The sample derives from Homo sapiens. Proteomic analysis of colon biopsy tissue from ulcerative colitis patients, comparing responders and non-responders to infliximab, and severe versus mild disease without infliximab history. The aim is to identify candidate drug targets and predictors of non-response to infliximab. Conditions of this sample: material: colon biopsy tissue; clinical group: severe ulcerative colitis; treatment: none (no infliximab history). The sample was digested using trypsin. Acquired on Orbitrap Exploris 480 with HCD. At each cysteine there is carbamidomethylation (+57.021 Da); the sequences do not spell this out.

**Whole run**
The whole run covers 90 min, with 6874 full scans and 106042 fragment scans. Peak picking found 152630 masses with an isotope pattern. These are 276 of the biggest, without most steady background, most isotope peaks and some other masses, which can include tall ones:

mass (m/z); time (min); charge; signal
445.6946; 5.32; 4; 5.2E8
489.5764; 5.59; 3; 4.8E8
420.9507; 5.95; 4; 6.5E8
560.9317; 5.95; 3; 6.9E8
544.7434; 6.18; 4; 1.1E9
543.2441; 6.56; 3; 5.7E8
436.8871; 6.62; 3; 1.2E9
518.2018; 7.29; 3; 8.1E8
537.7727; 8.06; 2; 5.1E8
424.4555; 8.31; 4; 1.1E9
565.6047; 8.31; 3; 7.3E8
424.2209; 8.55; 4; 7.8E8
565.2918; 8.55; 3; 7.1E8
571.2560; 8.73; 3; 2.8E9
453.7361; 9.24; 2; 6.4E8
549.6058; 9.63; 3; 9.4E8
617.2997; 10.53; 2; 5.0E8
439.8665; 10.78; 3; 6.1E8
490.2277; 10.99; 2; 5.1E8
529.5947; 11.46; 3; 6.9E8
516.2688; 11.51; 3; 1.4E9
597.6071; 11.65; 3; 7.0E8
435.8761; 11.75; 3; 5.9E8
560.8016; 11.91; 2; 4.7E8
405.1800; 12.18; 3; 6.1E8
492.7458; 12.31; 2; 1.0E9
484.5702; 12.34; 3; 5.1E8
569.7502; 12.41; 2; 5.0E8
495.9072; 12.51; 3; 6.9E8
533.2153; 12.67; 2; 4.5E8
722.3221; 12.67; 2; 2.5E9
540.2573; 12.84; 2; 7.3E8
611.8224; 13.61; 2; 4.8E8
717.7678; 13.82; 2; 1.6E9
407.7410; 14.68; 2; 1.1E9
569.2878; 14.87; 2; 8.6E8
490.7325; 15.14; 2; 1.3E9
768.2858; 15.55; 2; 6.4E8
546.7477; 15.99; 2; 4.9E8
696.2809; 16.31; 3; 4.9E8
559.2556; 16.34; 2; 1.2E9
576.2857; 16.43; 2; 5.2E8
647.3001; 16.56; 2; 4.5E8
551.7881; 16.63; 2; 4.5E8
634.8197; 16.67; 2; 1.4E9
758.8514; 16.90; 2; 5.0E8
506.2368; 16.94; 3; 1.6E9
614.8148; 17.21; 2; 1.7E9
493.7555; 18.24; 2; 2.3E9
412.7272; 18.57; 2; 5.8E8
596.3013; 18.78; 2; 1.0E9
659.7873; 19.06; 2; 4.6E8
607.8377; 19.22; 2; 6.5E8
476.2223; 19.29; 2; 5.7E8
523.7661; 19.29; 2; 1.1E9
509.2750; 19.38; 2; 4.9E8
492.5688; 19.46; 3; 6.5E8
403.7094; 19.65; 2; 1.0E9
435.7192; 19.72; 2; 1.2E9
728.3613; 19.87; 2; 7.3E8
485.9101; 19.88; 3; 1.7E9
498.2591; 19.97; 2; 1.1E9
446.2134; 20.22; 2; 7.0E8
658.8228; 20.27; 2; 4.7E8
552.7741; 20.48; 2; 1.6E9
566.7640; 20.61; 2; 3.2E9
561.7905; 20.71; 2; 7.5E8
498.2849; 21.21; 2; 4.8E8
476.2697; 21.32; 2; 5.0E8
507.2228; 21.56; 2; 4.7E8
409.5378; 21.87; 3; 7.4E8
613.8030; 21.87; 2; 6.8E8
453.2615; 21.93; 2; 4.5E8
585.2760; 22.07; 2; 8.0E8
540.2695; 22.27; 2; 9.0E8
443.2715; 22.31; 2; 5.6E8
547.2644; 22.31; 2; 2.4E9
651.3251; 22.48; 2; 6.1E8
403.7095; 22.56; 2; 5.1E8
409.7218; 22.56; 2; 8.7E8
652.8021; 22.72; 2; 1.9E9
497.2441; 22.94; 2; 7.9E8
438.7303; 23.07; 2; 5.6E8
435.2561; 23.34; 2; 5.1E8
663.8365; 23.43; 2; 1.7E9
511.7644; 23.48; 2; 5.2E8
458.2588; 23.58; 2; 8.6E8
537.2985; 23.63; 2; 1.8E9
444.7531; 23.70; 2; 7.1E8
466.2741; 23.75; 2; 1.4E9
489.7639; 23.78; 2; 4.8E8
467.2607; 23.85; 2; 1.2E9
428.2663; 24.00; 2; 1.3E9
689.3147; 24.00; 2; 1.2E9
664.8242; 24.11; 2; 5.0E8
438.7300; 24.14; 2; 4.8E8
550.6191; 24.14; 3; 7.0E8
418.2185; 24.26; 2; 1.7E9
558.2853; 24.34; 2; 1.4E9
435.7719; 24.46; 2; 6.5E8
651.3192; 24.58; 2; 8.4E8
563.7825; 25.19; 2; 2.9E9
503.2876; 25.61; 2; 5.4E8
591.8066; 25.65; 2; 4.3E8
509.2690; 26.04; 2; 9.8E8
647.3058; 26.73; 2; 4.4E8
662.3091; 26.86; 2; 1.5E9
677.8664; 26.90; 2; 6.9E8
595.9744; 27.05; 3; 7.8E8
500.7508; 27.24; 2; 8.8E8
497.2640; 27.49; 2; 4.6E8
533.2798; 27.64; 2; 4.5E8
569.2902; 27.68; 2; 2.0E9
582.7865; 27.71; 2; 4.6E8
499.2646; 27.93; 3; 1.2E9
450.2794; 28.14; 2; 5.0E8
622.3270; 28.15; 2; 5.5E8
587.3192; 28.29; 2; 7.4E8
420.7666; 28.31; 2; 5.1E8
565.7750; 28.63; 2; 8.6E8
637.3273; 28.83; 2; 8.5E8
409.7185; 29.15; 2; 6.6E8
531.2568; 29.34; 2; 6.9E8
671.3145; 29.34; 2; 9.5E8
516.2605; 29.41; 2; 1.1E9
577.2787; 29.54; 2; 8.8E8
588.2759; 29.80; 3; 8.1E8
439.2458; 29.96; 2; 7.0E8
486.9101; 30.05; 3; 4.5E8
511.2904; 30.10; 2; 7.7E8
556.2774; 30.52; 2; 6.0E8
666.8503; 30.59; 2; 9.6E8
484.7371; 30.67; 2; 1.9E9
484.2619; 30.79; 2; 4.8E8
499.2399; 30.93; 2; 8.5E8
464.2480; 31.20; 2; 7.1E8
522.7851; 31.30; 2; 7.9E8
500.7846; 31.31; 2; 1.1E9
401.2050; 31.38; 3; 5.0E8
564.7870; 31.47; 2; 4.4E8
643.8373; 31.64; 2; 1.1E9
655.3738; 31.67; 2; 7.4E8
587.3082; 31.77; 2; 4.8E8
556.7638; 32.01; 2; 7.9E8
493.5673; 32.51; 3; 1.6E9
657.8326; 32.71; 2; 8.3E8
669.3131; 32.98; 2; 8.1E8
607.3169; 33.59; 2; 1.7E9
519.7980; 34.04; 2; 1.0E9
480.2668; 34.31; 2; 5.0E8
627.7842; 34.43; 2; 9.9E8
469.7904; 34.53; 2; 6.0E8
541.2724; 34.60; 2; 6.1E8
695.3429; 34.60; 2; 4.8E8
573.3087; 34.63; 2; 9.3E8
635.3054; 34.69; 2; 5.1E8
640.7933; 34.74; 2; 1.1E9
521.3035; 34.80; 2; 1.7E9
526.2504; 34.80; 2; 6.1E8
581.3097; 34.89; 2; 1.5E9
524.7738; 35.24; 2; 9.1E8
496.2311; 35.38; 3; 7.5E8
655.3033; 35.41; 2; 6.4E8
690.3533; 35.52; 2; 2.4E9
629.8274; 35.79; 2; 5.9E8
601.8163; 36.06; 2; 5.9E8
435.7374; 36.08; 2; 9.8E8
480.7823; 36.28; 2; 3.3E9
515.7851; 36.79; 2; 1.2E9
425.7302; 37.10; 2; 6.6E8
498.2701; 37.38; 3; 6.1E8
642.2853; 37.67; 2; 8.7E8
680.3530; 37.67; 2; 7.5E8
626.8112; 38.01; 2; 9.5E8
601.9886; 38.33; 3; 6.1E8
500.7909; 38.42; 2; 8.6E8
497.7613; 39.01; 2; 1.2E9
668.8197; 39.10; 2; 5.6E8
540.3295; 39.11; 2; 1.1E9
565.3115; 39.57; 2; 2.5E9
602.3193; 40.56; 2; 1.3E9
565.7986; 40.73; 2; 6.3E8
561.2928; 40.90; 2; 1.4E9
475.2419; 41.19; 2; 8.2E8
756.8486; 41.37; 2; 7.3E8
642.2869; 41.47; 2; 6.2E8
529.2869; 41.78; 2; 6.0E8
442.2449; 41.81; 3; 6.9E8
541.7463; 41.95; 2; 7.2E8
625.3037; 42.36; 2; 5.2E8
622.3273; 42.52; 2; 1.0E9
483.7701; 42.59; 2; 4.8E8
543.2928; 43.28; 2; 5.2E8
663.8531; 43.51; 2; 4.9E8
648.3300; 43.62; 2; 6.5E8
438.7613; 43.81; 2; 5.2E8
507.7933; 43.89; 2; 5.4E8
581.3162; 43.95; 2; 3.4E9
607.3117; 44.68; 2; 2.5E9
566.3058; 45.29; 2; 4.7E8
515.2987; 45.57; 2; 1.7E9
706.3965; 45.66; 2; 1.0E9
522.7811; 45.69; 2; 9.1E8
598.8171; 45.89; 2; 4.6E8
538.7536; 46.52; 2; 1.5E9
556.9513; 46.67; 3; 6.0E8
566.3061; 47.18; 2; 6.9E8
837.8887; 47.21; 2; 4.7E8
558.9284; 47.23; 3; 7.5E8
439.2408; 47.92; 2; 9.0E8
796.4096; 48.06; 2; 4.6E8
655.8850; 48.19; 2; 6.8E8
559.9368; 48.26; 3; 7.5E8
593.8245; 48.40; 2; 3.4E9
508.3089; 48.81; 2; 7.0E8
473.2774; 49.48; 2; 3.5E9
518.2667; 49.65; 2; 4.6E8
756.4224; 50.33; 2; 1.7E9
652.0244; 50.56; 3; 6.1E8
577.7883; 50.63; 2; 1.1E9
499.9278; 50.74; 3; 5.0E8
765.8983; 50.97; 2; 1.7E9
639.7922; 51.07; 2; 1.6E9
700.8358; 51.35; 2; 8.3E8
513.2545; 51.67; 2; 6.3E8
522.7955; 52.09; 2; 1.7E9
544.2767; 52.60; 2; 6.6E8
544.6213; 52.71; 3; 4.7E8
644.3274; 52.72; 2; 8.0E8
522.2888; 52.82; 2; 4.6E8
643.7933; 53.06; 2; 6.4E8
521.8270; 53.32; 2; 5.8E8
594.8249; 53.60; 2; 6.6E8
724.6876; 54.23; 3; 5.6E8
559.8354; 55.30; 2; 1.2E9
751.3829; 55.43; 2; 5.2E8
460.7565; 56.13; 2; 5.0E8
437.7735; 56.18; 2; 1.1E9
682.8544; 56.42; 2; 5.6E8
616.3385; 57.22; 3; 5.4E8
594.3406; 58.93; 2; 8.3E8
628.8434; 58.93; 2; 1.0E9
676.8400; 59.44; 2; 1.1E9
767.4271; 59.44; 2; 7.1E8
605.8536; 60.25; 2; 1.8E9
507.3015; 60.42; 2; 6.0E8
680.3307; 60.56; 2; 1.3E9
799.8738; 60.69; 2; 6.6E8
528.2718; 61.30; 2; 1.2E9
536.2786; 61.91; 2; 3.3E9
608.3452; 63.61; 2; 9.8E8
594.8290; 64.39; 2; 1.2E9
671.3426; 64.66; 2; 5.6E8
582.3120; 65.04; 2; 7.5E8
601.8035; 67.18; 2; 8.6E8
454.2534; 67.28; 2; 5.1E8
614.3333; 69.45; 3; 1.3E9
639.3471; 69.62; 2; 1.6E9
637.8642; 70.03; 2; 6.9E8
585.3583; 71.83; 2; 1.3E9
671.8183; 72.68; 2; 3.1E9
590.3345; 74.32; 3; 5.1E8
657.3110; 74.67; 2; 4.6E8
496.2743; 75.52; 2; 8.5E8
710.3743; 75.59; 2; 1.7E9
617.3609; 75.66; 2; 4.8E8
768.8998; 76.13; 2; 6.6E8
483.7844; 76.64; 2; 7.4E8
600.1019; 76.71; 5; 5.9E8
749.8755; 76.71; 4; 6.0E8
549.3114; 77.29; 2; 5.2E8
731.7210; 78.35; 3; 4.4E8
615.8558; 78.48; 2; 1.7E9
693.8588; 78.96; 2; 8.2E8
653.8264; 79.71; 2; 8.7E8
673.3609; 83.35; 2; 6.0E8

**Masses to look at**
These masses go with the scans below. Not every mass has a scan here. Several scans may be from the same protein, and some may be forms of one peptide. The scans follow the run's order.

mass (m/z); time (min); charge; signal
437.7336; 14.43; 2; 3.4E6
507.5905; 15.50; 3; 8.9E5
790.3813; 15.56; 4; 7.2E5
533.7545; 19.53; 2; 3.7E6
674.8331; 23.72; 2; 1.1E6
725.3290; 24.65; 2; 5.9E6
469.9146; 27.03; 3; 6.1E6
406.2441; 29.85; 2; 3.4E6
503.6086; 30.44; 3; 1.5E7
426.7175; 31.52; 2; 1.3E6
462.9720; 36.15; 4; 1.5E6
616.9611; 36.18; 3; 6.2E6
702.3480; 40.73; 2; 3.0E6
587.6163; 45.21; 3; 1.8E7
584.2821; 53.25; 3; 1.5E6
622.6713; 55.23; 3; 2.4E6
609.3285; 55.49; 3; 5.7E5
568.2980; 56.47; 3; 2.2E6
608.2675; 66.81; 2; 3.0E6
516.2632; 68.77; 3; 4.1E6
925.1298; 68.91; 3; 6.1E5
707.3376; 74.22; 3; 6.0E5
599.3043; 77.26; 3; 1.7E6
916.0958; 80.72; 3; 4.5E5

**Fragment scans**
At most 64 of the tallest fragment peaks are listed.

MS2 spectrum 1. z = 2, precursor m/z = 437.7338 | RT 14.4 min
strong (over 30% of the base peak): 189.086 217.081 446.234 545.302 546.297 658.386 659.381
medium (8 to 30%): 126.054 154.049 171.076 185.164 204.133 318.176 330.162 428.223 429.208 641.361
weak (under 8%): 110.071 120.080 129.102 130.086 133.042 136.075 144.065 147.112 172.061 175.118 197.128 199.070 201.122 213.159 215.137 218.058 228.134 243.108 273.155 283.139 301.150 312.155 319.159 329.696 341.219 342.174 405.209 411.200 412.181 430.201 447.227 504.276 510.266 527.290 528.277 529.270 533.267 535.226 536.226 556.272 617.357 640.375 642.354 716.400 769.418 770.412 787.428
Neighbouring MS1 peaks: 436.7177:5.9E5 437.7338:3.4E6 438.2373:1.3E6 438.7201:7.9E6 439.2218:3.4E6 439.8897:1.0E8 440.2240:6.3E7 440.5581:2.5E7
Annotated peaks:
175.12	y1
545.30	y4
273.16	y4(2+)
658.39	y5
329.70	y5(2+)
787.43	y6
217.08	b2
330.16	b3
527.29	y4-H2O
528.28	y4-NH3
640.38	y5-H2O
641.36	y5-NH3
769.42	y6-H2O
199.07	b2-H2O
312.16	b3-H2O
189.09	a2
Candidate peptides:
#1 SELEQLR (75%)
#2 something unlisted (25%)
Protein: Guanine nucleotide-binding protein G(I)/G(S)/G(T) subunit beta-2 (GNB2, P62879) (or a close relative), if the peptide is right

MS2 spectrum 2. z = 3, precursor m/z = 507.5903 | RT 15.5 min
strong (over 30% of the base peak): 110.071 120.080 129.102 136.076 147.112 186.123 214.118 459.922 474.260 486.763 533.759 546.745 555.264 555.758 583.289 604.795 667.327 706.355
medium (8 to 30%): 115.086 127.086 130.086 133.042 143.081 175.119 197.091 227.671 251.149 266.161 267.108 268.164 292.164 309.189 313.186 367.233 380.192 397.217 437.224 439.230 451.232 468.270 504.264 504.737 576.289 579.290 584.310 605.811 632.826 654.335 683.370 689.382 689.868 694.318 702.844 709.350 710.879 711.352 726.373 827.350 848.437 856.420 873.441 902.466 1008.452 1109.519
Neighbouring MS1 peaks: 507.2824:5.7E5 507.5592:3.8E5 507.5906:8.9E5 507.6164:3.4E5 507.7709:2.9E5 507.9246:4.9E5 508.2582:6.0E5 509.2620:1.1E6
Annotated peaks:
175.12	y1
439.23	y3
576.29	y4
848.44	y6
504.74	y7(2+)
1109.52	y8
555.26	y8(2+)
604.80	y9(2+)
654.34	y10(2+)
711.35	y11(2+)
214.12	b2
313.19	b3
546.75	y8-NH3(2+)
702.84	y11-NH3(2+)
197.09	b2-NH3
583.29	b10-H2O(2+)
186.12	a2
110.07	immonium H
133.04	immonium C(cam)
136.08	immonium Y
Candidate peptides:
#1 VNVVTCTK(carb)HTYR (85%)
#2 something unlisted (15%)
Protein: Suppressor of tumorigenicity 14 protein (ST14, Q9Y5Y6)

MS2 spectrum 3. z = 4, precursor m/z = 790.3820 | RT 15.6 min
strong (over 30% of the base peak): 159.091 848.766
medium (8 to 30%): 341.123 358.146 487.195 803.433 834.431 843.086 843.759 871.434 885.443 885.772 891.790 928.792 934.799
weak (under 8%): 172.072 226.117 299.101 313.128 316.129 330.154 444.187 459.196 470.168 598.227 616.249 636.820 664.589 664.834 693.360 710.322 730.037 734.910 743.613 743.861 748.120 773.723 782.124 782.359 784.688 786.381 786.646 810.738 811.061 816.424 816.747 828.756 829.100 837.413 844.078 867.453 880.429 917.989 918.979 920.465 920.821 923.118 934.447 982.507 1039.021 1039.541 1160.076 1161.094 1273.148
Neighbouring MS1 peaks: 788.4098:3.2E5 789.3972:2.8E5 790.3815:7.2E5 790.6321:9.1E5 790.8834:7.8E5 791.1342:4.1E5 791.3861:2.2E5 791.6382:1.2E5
Annotated peaks:
734.91	y12(2+)
803.43	y13(2+)
867.45	y14(2+)
917.99	y15(2+)
1039.02	y17(2+)
1160.08	y19(2+)
773.72	y19(3+)
816.42	y20(3+)
848.77	y21(3+)
934.45	y23(3+)
172.07	b2
358.15	b3
487.20	b4
341.12	b3-NH3
470.17	b4-NH3
598.23	b5-NH3
330.15	a3
459.20	a4
226.12	internal QP
316.13	internal WE
444.19	internal WEQ
710.32	internal PQNQNQ
159.09	immonium W
Candidate peptides:
#1 GNWEQPQNQNQTQHK(carb)QRPQATAEQIR (35%)
#2 something unlisted (65%)
Protein: Ubiquitin-associated protein 2-like (UBAP2L, Q14157), if the peptide is right

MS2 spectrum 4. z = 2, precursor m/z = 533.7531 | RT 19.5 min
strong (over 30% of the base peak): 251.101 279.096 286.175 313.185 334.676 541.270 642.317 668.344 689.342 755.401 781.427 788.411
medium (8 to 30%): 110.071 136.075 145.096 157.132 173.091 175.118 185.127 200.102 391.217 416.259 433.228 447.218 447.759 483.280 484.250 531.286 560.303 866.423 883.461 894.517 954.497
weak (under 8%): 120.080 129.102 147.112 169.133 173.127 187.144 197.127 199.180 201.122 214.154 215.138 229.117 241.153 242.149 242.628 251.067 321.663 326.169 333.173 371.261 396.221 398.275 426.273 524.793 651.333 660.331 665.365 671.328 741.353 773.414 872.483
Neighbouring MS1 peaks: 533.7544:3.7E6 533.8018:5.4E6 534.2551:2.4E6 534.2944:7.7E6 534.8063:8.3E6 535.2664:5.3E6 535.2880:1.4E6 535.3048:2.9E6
Annotated peaks:
147.11	y1
333.17	y3
447.22	y4
560.30	y5
689.34	y6
788.41	y7
279.10	b2
129.10	y1-H2O
671.33	y6-H2O
251.10	a2
136.08	immonium Y
Candidate peptides:
#1 DYVEINGEK (99%)
Protein: Suppressor of tumorigenicity 14 protein (ST14, Q9Y5Y6)
Probable co-eluting peptide: IAQITGPPDR, charge 2, m/z 534.29; its peaks: y1 175.12, b2 185.13, b3 313.19, y4 484.25, y5 541.27, y6 642.32, y7 755.40, y8 883.46, y9 954.50

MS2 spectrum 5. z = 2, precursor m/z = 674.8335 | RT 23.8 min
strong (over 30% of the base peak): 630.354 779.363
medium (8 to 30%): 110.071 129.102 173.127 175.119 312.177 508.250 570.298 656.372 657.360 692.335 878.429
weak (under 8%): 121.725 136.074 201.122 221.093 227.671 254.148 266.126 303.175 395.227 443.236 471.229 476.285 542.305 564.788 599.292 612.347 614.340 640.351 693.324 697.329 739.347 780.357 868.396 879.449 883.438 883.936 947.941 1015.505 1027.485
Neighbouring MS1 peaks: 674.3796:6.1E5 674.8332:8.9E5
Annotated peaks:
175.12	y1
692.34	y6
779.36	y7
878.43	y8
1015.51	y9
508.25	y9(2+)
564.79	y10(2+)
221.09	b2
471.23	b4
570.30	b5
443.24	a4
542.31	a5
110.07	immonium H
136.07	immonium Y
Candidate peptides:
#1 YGLHVSPAYEGR (99%)
Protein: Nectin-4 (NECTIN4, Q96NY8)

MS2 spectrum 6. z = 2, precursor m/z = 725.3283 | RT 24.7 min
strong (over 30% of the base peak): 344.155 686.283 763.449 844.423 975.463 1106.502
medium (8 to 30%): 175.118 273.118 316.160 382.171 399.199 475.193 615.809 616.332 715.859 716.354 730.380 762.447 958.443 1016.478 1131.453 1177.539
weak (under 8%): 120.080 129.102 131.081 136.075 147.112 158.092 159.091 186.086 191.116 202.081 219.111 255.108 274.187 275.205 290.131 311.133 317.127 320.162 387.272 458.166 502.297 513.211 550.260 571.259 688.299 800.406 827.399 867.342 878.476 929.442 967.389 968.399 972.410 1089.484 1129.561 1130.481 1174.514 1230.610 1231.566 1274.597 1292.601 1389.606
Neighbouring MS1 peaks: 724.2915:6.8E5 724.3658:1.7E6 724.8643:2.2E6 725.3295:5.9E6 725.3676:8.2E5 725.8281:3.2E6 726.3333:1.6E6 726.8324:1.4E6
Annotated peaks:
175.12	y1
274.19	y2
387.27	y3
502.30	y4
616.33	y5
730.38	y6
844.42	y7
975.46	y8
1106.50	y9
1177.54	y10
273.12	b3
344.16	b4
475.19	b5
158.09	y1-NH3
827.40	y7-NH3
958.44	y8-NH3
1089.48	y9-NH3
255.11	b3-H2O
458.17	b5-NH3
131.08	a2
316.16	a4
186.09	internal NA
202.08	internal SN
317.13	internal NAM
Candidate peptides:
#1 ASNAMMNNNDLVR (99%)
Protein: Tropomodulin-1 (TMOD1, P28289)

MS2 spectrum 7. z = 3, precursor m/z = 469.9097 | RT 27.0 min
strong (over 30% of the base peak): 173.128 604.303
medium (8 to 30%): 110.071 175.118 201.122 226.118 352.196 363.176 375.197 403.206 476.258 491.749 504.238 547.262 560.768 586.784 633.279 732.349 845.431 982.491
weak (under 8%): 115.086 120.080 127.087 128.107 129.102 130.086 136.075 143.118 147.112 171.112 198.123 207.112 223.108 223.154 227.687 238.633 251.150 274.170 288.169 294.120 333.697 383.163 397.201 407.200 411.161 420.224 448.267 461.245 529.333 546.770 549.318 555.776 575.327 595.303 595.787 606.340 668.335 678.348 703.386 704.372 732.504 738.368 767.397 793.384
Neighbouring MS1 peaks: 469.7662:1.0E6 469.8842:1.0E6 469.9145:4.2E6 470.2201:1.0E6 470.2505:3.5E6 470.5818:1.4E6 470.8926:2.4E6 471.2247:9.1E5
Annotated peaks:
175.12	y1
375.20	y3
504.24	y4
633.28	y5
732.35	y6
845.43	y7
982.49	y8
491.75	y8(2+)
555.78	y9(2+)
604.30	y10(2+)
403.21	y10(3+)
201.12	b2
546.77	y9-H2O(2+)
547.26	y9-NH3(2+)
595.30	y10-H2O(2+)
595.79	y10-NH3(2+)
173.13	a2
198.12	internal PQ-CO
223.15	internal HL-CO
226.12	internal PQ
251.15	internal HL
363.18	internal PQH
476.26	internal IPQH
575.33	internal PQHLV
704.37	internal PQHLVE
110.07	immonium H
Candidate peptides:
#1 SIPQHLVEEAER (99%)
Protein: Suppressor of tumorigenicity 14 protein (ST14, Q9Y5Y6)

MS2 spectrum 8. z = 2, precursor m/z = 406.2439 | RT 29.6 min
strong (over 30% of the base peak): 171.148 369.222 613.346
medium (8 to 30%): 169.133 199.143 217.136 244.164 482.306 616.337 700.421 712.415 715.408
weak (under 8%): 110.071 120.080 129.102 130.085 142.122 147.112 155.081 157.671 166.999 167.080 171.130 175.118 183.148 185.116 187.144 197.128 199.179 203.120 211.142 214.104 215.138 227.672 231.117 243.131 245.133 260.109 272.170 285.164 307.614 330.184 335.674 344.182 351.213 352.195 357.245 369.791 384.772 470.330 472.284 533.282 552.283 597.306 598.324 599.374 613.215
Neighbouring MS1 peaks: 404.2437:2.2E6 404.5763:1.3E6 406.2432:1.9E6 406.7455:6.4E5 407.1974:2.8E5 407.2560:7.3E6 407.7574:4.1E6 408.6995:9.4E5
Annotated peaks:
175.12	y1
272.17	y2
369.22	y3
482.31	y4
613.35	y5
712.42	y6
199.14	b2
330.18	b3
351.21	y3-H2O
352.20	y3-NH3
171.15	a2
183.15	internal LP-CO
203.12	internal VM-CO
211.14	internal LP
217.14	internal ML-CO
231.12	internal VM
245.13	internal ML
Candidate peptides:
#1 VVMLPPR (99%)
Protein: Suppressor of tumorigenicity 14 protein (ST14, Q9Y5Y6)

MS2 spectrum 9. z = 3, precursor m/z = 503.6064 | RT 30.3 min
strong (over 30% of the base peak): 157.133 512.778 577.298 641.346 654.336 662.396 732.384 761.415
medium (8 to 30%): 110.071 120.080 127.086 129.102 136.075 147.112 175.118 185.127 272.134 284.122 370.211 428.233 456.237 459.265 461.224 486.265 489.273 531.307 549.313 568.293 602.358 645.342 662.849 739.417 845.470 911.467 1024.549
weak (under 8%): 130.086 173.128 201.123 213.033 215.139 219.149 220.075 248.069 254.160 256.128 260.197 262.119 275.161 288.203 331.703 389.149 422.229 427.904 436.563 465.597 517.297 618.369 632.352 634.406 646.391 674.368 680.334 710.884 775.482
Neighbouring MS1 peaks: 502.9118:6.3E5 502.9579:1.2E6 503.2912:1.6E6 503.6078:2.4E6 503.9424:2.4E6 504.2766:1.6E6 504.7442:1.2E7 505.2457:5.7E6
Annotated peaks:
175.12	y1
288.20	y2
602.36	y5
739.42	y6
370.21	y6(2+)
911.47	y8
456.24	y8(2+)
1024.55	y9
512.78	y9(2+)
577.30	y10(2+)
662.85	y11(2+)
185.13	b2
486.27	y4-NH3
568.29	y10-H2O(2+)
654.34	y11-NH3(2+)
710.88	y12-NH3(2+)
157.13	a2
173.13	internal VT-CO
201.12	internal VT
110.07	immonium H
Candidate peptides:
#1 AIK(carb)ELGDHVTNLR (90%)
Protein: Ferritin heavy chain (FTH1, P02794)

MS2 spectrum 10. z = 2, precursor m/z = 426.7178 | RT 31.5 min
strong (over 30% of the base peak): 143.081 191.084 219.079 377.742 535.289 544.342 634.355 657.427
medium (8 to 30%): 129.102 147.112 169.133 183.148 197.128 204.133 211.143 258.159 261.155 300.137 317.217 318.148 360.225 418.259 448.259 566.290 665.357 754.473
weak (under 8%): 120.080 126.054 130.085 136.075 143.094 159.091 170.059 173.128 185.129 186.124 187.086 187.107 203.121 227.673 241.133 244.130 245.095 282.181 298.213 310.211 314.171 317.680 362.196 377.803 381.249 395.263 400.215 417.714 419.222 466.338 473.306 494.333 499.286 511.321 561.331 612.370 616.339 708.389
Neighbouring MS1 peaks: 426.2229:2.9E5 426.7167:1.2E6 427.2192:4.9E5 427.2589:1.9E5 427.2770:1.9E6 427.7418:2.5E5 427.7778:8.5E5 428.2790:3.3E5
Annotated peaks:
147.11	y1
204.13	y2
317.22	y3
448.26	y4
535.29	y5
634.36	y6
317.68	y6(2+)
219.08	b2
318.15	b3
129.10	y1-H2O
130.09	y1-NH3
186.12	y2-H2O
187.11	y2-NH3
616.34	y6-H2O
300.14	b3-H2O
191.08	a2
417.71	precursor-H2O(2+)
Candidate peptides:
#1 SMVSMLGK (99%)
Protein: Ubiquitin-associated protein 2-like (UBAP2L, Q14157)

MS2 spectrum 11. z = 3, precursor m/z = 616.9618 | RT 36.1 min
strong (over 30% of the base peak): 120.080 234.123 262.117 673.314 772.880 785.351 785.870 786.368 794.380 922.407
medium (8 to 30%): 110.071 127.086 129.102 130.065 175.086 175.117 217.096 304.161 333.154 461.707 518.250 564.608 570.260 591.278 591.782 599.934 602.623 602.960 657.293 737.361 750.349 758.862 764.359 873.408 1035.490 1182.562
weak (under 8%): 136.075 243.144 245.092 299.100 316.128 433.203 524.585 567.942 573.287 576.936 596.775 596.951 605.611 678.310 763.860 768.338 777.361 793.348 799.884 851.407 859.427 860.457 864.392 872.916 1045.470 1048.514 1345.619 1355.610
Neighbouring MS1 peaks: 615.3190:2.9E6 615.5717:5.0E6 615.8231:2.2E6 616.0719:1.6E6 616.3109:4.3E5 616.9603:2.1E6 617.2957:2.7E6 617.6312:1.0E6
Annotated peaks:
175.12	y1
304.16	y2
433.20	y3
570.26	y4
657.29	y5
785.35	y6
922.41	y7
461.71	y7(2+)
1035.49	y8
518.25	y8(2+)
1182.56	y9
591.78	y9(2+)
1345.62	y10
673.31	y10(2+)
758.86	y11(2+)
794.38	y12(2+)
262.12	b2
333.15	b3
750.35	y11-NH3(2+)
785.87	y12-NH3(2+)
245.09	b2-NH3
316.13	b3-NH3
764.36	b12-H2O(2+)
234.12	a2
243.14	internal AK(carb)
110.07	immonium H
120.08	immonium F
136.08	immonium Y
786.37	y12-NH3(2+) M+1
Candidate peptides:
#1 NFAK(carb)YFLHQSHEER (90%)
Protein: Ferritin heavy chain (FTH1, P02794)

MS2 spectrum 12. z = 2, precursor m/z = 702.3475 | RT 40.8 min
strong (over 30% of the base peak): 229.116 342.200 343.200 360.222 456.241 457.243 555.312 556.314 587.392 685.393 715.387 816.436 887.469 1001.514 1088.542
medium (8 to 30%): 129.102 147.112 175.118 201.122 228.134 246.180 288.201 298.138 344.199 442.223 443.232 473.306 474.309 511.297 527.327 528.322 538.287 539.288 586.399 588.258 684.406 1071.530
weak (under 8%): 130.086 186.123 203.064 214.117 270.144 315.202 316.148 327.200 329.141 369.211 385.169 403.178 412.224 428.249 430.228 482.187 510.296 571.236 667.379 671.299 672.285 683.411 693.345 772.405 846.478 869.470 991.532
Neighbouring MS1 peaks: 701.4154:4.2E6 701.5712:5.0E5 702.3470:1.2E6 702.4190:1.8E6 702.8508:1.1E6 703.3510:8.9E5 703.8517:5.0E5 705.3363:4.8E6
Annotated peaks:
175.12	y1
288.20	y2
715.39	y6
816.44	y7
887.47	y8
1001.51	y9
1088.54	y10
203.06	b2
316.15	b3
403.18	b4
588.26	b6
869.47	y8-H2O
1071.53	y10-NH3
298.14	b3-H2O
385.17	b4-H2O
571.24	b6-NH3
671.30	b7-H2O
672.29	b7-NH3
693.35	precursor-H2O(2+)
270.14	internal ATP
Candidate peptides:
#1 DSLSNATPCAVLR (99%)
Protein: Nitric oxide synthase-interacting protein (NOSIP, Q9Y314)

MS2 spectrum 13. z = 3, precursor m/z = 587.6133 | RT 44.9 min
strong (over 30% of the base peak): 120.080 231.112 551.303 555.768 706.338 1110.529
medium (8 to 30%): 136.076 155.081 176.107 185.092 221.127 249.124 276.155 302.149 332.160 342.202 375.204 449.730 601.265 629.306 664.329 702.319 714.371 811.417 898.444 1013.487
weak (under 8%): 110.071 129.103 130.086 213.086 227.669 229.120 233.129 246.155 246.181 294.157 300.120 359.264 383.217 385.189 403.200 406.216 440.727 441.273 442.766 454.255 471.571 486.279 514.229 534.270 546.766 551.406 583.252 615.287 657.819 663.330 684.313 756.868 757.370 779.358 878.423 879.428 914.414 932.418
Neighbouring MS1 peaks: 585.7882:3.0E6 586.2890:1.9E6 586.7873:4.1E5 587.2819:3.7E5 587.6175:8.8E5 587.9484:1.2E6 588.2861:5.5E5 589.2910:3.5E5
Annotated peaks:
246.16	y2
383.22	y3
454.26	y4
551.30	y5
276.16	y5(2+)
714.37	y6
811.42	y7
406.22	y7(2+)
898.44	y8
449.73	y8(2+)
1013.49	y9
1110.53	y10
555.77	y10(2+)
629.31	y11(2+)
657.82	y12(2+)
706.34	y13(2+)
756.87	y14(2+)
249.12	b2
534.27	y5-NH3
440.73	y8-H2O(2+)
546.77	y10-H2O(2+)
231.11	b2-H2O
332.16	b3-H2O
932.42	b9-H2O
221.13	a2
155.08	internal PG
185.09	internal SP
213.09	internal PD
300.12	internal PDS
302.15	internal PGF
403.20	internal TPGF
514.23	internal PGFPD
601.27	internal PGFPDS
110.07	immonium H
120.08	immonium F
136.08	immonium Y
757.37	y14(2+) M+1
Candidate peptides:
#1 FTTPGFPDSPYPAHAR (99%)
Protein: Suppressor of tumorigenicity 14 protein (ST14, Q9Y5Y6)

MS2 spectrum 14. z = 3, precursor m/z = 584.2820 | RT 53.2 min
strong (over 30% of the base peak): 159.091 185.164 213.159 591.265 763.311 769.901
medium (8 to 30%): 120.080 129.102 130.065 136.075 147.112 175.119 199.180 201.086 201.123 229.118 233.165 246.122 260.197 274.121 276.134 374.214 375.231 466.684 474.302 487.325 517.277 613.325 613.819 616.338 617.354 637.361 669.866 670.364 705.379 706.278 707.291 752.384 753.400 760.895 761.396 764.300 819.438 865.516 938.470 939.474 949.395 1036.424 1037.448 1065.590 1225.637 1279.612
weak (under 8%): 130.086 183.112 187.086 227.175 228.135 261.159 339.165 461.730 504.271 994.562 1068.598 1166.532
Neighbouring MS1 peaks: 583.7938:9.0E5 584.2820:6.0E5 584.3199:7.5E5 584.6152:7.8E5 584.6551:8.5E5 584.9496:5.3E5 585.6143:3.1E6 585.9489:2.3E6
Annotated peaks:
175.12	y1
374.21	y3
591.27	y5
763.31	y7
949.40	y8
1036.42	y9
261.16	b2
517.28	b5
616.34	b6
466.68	y8-NH3(2+)
233.17	a2
228.14	internal AGV
120.08	immonium F
159.09	immonium W
Candidate peptides:
#1 IFQAGVVSWGDGCAQR (99%)
Protein: Suppressor of tumorigenicity 14 protein (ST14, Q9Y5Y6)
Probable co-eluting peptide: EVWDYVTVR, charge 2, m/z 583.80; its peaks: b2 229.12, y3 375.23, y4 474.30, y5 637.36, y7 938.47

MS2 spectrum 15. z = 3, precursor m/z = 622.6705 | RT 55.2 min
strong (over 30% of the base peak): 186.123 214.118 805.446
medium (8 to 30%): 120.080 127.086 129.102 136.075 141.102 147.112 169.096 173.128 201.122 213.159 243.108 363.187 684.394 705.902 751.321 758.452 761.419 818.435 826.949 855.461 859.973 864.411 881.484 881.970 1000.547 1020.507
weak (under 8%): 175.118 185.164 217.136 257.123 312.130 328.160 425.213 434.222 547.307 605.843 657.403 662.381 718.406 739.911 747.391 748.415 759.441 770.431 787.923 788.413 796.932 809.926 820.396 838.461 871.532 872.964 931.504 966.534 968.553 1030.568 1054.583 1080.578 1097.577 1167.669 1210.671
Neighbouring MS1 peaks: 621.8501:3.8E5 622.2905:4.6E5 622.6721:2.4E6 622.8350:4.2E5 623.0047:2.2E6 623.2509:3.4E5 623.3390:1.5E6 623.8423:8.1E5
Annotated peaks:
147.11	y1
363.19	y3
434.22	y4
547.31	y5
718.41	y6
855.46	y7
968.55	y8
1210.67	y10
605.84	y10(2+)
662.38	y11(2+)
705.90	y12(2+)
826.95	y14(2+)
214.12	b2
328.16	b3
129.10	y1-H2O
761.42	y13-NH3(2+)
818.44	y14-NH3(2+)
186.12	a2
173.13	internal SL-CO
201.12	internal SL
243.11	internal NQ
Candidate peptides:
#1 NVNQSLLELHK(carb)LATDK (90%)
Protein: Ferritin heavy chain (FTH1, P02794)

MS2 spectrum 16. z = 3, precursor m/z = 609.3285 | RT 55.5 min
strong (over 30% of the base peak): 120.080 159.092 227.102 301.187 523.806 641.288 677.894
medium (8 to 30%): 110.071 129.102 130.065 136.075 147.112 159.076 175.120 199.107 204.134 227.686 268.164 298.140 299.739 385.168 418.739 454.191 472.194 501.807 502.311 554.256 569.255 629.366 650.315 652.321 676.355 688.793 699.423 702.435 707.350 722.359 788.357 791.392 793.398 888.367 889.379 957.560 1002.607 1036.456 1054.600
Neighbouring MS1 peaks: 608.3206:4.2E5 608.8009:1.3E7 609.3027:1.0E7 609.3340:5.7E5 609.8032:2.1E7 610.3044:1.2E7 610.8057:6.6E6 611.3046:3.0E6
Annotated peaks:
147.11	y1
204.13	y2
301.19	y3
1002.61	y9
501.81	y9(2+)
629.37	y12(2+)
677.89	y13(2+)
227.10	b2
298.14	b3
385.17	b4
569.26	b6
650.32	b13(2+)
129.10	y1-H2O
454.19	b5-H2O
199.11	a2
268.16	internal LPG
110.07	immonium H
502.31	y9(2+) M+1
Candidate peptides:
#1 PEASSPPASPLQHLLPGK (99%)
Protein: Protein Niban 2 (NIBAN2, Q96TA1)

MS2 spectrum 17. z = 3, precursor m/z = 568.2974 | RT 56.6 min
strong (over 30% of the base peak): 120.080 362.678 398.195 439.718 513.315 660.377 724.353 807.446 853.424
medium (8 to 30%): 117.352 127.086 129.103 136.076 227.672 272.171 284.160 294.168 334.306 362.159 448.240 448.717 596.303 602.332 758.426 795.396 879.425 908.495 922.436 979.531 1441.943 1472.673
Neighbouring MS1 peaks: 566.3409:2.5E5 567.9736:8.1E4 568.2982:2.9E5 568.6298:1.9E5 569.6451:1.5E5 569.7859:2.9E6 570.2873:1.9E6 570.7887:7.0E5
Annotated peaks:
272.17	y2
513.32	y4
660.38	y5
807.45	y6
908.50	y7
979.53	y8
294.17	b2
448.24	b4
724.35	b6
362.68	b6(2+)
795.40	b7
398.20	b7(2+)
448.72	b8(2+)
879.43	b8-NH3
439.72	b8-H2O(2+)
120.08	immonium F
Candidate peptides:
#1 RHPGFEATFFQLPR (99%)
Protein: Suppressor of tumorigenicity 14 protein (ST14, Q9Y5Y6)

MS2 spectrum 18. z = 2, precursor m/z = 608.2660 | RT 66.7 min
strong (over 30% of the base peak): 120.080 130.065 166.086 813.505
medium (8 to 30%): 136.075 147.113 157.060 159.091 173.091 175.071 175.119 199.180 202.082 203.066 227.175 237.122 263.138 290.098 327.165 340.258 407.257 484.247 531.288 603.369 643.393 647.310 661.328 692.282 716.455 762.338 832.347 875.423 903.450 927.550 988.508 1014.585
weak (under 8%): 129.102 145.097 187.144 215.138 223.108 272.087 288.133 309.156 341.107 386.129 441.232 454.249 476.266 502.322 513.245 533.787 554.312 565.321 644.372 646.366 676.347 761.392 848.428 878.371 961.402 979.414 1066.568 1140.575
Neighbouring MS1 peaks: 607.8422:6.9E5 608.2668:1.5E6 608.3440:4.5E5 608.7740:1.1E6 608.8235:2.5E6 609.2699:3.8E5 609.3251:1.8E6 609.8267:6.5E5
Annotated peaks:
166.09	y1
237.12	y2
692.28	b6
878.37	b7
979.41	b8
961.40	b8-H2O
223.11	a2
309.16	internal PTQ-H2O
327.17	internal PTQ
513.25	internal PTQW
120.08	immonium F
136.08	immonium Y
159.09	immonium W
Candidate peptides:
#1 YSDPTQWTAF (70%)
#2 something unlisted (30%)
Protein: Suppressor of tumorigenicity 14 protein (ST14, Q9Y5Y6), if the peptide is right

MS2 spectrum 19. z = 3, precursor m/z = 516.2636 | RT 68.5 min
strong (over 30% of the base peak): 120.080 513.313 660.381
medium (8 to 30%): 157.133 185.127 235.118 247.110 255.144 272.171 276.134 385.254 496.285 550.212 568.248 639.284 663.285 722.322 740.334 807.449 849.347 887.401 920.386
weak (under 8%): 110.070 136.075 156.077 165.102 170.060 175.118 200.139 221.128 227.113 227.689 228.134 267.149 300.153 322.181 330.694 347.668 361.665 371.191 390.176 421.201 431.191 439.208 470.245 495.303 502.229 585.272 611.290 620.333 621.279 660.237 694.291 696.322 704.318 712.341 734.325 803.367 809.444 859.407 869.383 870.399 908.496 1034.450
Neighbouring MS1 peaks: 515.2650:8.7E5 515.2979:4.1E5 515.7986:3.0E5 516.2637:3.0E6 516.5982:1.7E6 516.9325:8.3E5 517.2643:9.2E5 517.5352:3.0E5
Relative to scan 17, this peptide measures about 156.10 Da lighter. Shared peaks include scan 17's y2, y4, y5, y6 and y7. Shifted by that mass: that scan's b6 to 568.25 (b5 here), b7 to 639.28 (b6 here).
Annotated peaks:
175.12	y1
272.17	y2
385.25	y3
513.31	y4
660.38	y5
330.69	y5(2+)
807.45	y6
908.50	y7
235.12	b2
439.21	b4
568.25	b5
639.28	b6
740.33	b7
887.40	b8
255.14	y2-NH3
495.30	y4-H2O
496.29	y4-NH3
322.18	y5-NH3(2+)
421.20	b4-H2O
621.28	b6-H2O
722.32	b7-H2O
361.67	b7-H2O(2+)
611.29	a6
712.34	a7
859.41	a8
276.13	internal FQ
431.19	internal PGFE
502.23	internal PGFEA
110.07	immonium H
120.08	immonium F
Candidate peptides:
#1 HPGFEATFFQLPR (99%)
Protein: Suppressor of tumorigenicity 14 protein (ST14, Q9Y5Y6)

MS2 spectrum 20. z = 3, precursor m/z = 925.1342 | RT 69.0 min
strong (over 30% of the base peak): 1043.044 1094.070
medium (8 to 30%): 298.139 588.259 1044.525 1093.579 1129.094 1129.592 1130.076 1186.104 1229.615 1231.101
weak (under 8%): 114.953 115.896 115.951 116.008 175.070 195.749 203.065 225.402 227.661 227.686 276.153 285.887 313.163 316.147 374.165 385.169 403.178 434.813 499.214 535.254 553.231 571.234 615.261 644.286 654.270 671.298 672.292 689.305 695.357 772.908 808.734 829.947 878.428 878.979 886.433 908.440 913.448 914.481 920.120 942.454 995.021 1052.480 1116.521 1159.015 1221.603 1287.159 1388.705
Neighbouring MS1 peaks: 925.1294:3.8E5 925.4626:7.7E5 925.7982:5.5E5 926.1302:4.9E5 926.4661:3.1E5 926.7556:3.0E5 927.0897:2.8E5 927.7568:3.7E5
Relative to scan 12, this peptide measures about 1369.70 Da heavier. The peaks in common include scan 12's b2, b3, b4 and b6.
Annotated peaks:
276.15	y2
535.25	y4
878.43	y7
1388.71	y13
772.91	y14(2+)
878.98	y16(2+)
1043.04	y19(2+)
1093.58	y20(2+)
1129.09	y21(2+)
1186.10	y22(2+)
1229.62	y23(2+)
203.07	b2
316.15	b3
403.18	b4
588.26	b6
689.31	b7
1129.59	y10-H2O
298.14	b3-H2O
385.17	b4-H2O
499.21	b5-H2O
571.23	b6-NH3
671.30	b7-H2O
672.29	b7-NH3
175.07	a2
374.17	internal SNAT
Candidate peptides:
#1 DSLSNATPCAVLRPSGAVVTLECVEK (99%)
Protein: Nitric oxide synthase-interacting protein (NOSIP, Q9Y314)

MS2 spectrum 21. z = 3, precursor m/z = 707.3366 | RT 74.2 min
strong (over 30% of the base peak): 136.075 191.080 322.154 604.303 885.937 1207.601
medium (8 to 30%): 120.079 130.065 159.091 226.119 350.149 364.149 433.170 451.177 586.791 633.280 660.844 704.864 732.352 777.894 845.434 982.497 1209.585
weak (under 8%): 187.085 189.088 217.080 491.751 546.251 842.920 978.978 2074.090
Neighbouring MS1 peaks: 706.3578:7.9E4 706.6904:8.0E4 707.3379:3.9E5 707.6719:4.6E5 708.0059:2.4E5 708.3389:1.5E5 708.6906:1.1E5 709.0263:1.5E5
Compared with scan 7, this peptide measures about 712.28 Da heavier. The peaks in common include scan 7's y5, y6, y7, y8, y8(2+) and y10(2+).
Annotated peaks:
633.28	y5
732.35	y6
845.43	y7
982.50	y8
491.75	y8(2+)
1207.60	y10
604.30	y10(2+)
660.84	y11(2+)
777.89	y13(2+)
885.94	y15(2+)
978.98	y16(2+)
350.15	b2
322.15	a2
189.09	internal SE-CO
217.08	internal SE
226.12	internal PQ
364.15	internal SEF
120.08	immonium F
136.08	immonium Y
159.09	immonium W
Candidate peptides:
#1 YWSEFSIPQHLVEEAER (99%)
Protein: Suppressor of tumorigenicity 14 protein (ST14, Q9Y5Y6)

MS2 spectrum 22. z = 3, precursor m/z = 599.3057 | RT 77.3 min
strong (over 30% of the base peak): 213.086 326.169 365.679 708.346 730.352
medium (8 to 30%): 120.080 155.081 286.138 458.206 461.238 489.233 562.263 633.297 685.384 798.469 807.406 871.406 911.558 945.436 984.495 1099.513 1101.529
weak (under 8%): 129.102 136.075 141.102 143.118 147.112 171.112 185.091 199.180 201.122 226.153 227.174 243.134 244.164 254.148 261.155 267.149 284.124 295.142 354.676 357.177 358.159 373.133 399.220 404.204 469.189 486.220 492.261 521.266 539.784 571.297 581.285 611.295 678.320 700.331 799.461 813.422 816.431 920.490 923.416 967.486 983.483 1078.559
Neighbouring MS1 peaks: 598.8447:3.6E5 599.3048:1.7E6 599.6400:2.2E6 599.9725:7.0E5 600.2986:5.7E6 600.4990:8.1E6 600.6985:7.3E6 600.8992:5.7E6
Annotated peaks:
147.11	y1
244.16	y2
562.26	y5
633.30	y6
730.35	y7
365.68	y7(2+)
983.48	y10
295.14	b2
458.21	b3
571.30	b4
813.42	b6
967.49	b8
129.10	y1-H2O
226.15	y2-H2O
267.15	a2
254.15	internal PGV
284.12	internal EPG
120.08	immonium F
136.08	immonium Y
Candidate peptides:
#1 FFYLLEPGVPAGTCPK (99%)
Protein: Suppressor of tumorigenicity 14 protein (ST14, Q9Y5Y6)
Probable co-eluting peptide: VADALTNAVAHVDDMPNALSALSDLHAHK, charge 5, m/z 600.10; its peaks: b2 171.11, b3 286.14, b4 357.18, y7 807.41, y8 920.49, y10 1078.56

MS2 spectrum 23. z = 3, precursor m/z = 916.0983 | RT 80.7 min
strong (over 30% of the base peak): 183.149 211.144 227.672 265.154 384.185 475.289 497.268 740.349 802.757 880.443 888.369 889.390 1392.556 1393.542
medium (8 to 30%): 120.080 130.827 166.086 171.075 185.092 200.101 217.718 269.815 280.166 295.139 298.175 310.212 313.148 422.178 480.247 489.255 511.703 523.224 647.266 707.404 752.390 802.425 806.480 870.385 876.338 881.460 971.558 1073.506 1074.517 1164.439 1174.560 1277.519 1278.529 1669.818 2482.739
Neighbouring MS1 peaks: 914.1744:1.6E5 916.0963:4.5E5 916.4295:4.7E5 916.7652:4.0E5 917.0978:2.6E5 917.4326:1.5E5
Annotated peaks:
166.09	y1
265.15	y2
475.29	y4
971.56	y9
647.27	b6
876.34	b8
1164.44	b11
1277.52	b12
1392.56	b13
280.17	internal PSL-H2O
295.14	internal PSQ-H2O
298.18	internal PSL
310.21	internal PLV
313.15	internal PSQ
384.19	internal PSQA
497.27	internal PSLAQ
120.08	immonium F
1278.53	b12 M+1
Candidate peptides:
#1 TPSTMENDSSNLDPSQAPSLAQPLVF (90%)
Protein: Ubiquitin-associated protein 2-like (UBAP2L, Q14157)

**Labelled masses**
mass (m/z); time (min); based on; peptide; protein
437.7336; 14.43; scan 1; SELEQLR (uncertain); GNB2 (or a close relative), if the peptide is right
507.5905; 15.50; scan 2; VNVVTCTK(carb)HTYR; ST14
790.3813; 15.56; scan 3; GNWEQPQNQNQTQHK(carb)QRPQATAEQIR (only a guess); UBAP2L, if the peptide is right
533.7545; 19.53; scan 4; DYVEINGEK; ST14
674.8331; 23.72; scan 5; YGLHVSPAYEGR; NECTIN4
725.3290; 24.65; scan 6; ASNAMMNNNDLVR; TMOD1
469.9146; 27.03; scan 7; SIPQHLVEEAER; ST14
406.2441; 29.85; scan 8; VVMLPPR; ST14
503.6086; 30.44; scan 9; AIK(carb)ELGDHVTNLR; FTH1
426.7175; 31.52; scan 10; SMVSMLGK; UBAP2L
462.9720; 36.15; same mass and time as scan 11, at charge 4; NFAK(carb)YFLHQSHEER; FTH1
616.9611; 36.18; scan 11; NFAK(carb)YFLHQSHEER; FTH1
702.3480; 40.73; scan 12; DSLSNATPCAVLR; NOSIP
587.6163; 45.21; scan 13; FTTPGFPDSPYPAHAR; ST14
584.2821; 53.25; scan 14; IFQAGVVSWGDGCAQR; ST14
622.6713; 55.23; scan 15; NVNQSLLELHK(carb)LATDK; FTH1
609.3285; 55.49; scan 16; PEASSPPASPLQHLLPGK; NIBAN2
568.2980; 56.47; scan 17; RHPGFEATFFQLPR; ST14
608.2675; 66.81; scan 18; YSDPTQWTAF (uncertain); ST14, if the peptide is right
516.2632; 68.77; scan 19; HPGFEATFFQLPR; ST14
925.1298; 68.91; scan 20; DSLSNATPCAVLRPSGAVVTLECVEK; NOSIP
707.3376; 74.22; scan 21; YWSEFSIPQHLVEEAER; ST14
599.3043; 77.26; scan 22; FFYLLEPGVPAGTCPK; ST14
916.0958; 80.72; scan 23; TPSTMENDSSNLDPSQAPSLAQPLVF; UBAP2L

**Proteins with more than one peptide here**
- Scans 2, 4, 7, 8, 13, 14, 17, 19, 21 and 22: 10 peptides of Suppressor of tumorigenicity 14 protein (ST14, Q9Y5Y6). These scans cover residues 155-171, 178-184, 228-243, 323-336, 384-408, 562-573 and 818-833 of its 855 residues. Scan 18 may belong here too.
- Scans 9, 11 and 15: 3 peptides of Ferritin heavy chain (FTH1, P02794). These scans cover residues 51-64, 110-125 and 145-157 of its 183 residues.
- Scans 10 and 23: 2 peptides of Ubiquitin-associated protein 2-like (UBAP2L, Q14157). These scans cover residues 291-316 and 337-344 of its 1087 residues. Scan 3 may belong here too.
- Scans 12 and 20: 2 peptides of Nitric oxide synthase-interacting protein (NOSIP, Q9Y314). These scans cover residues 228-253 of its 301 residues.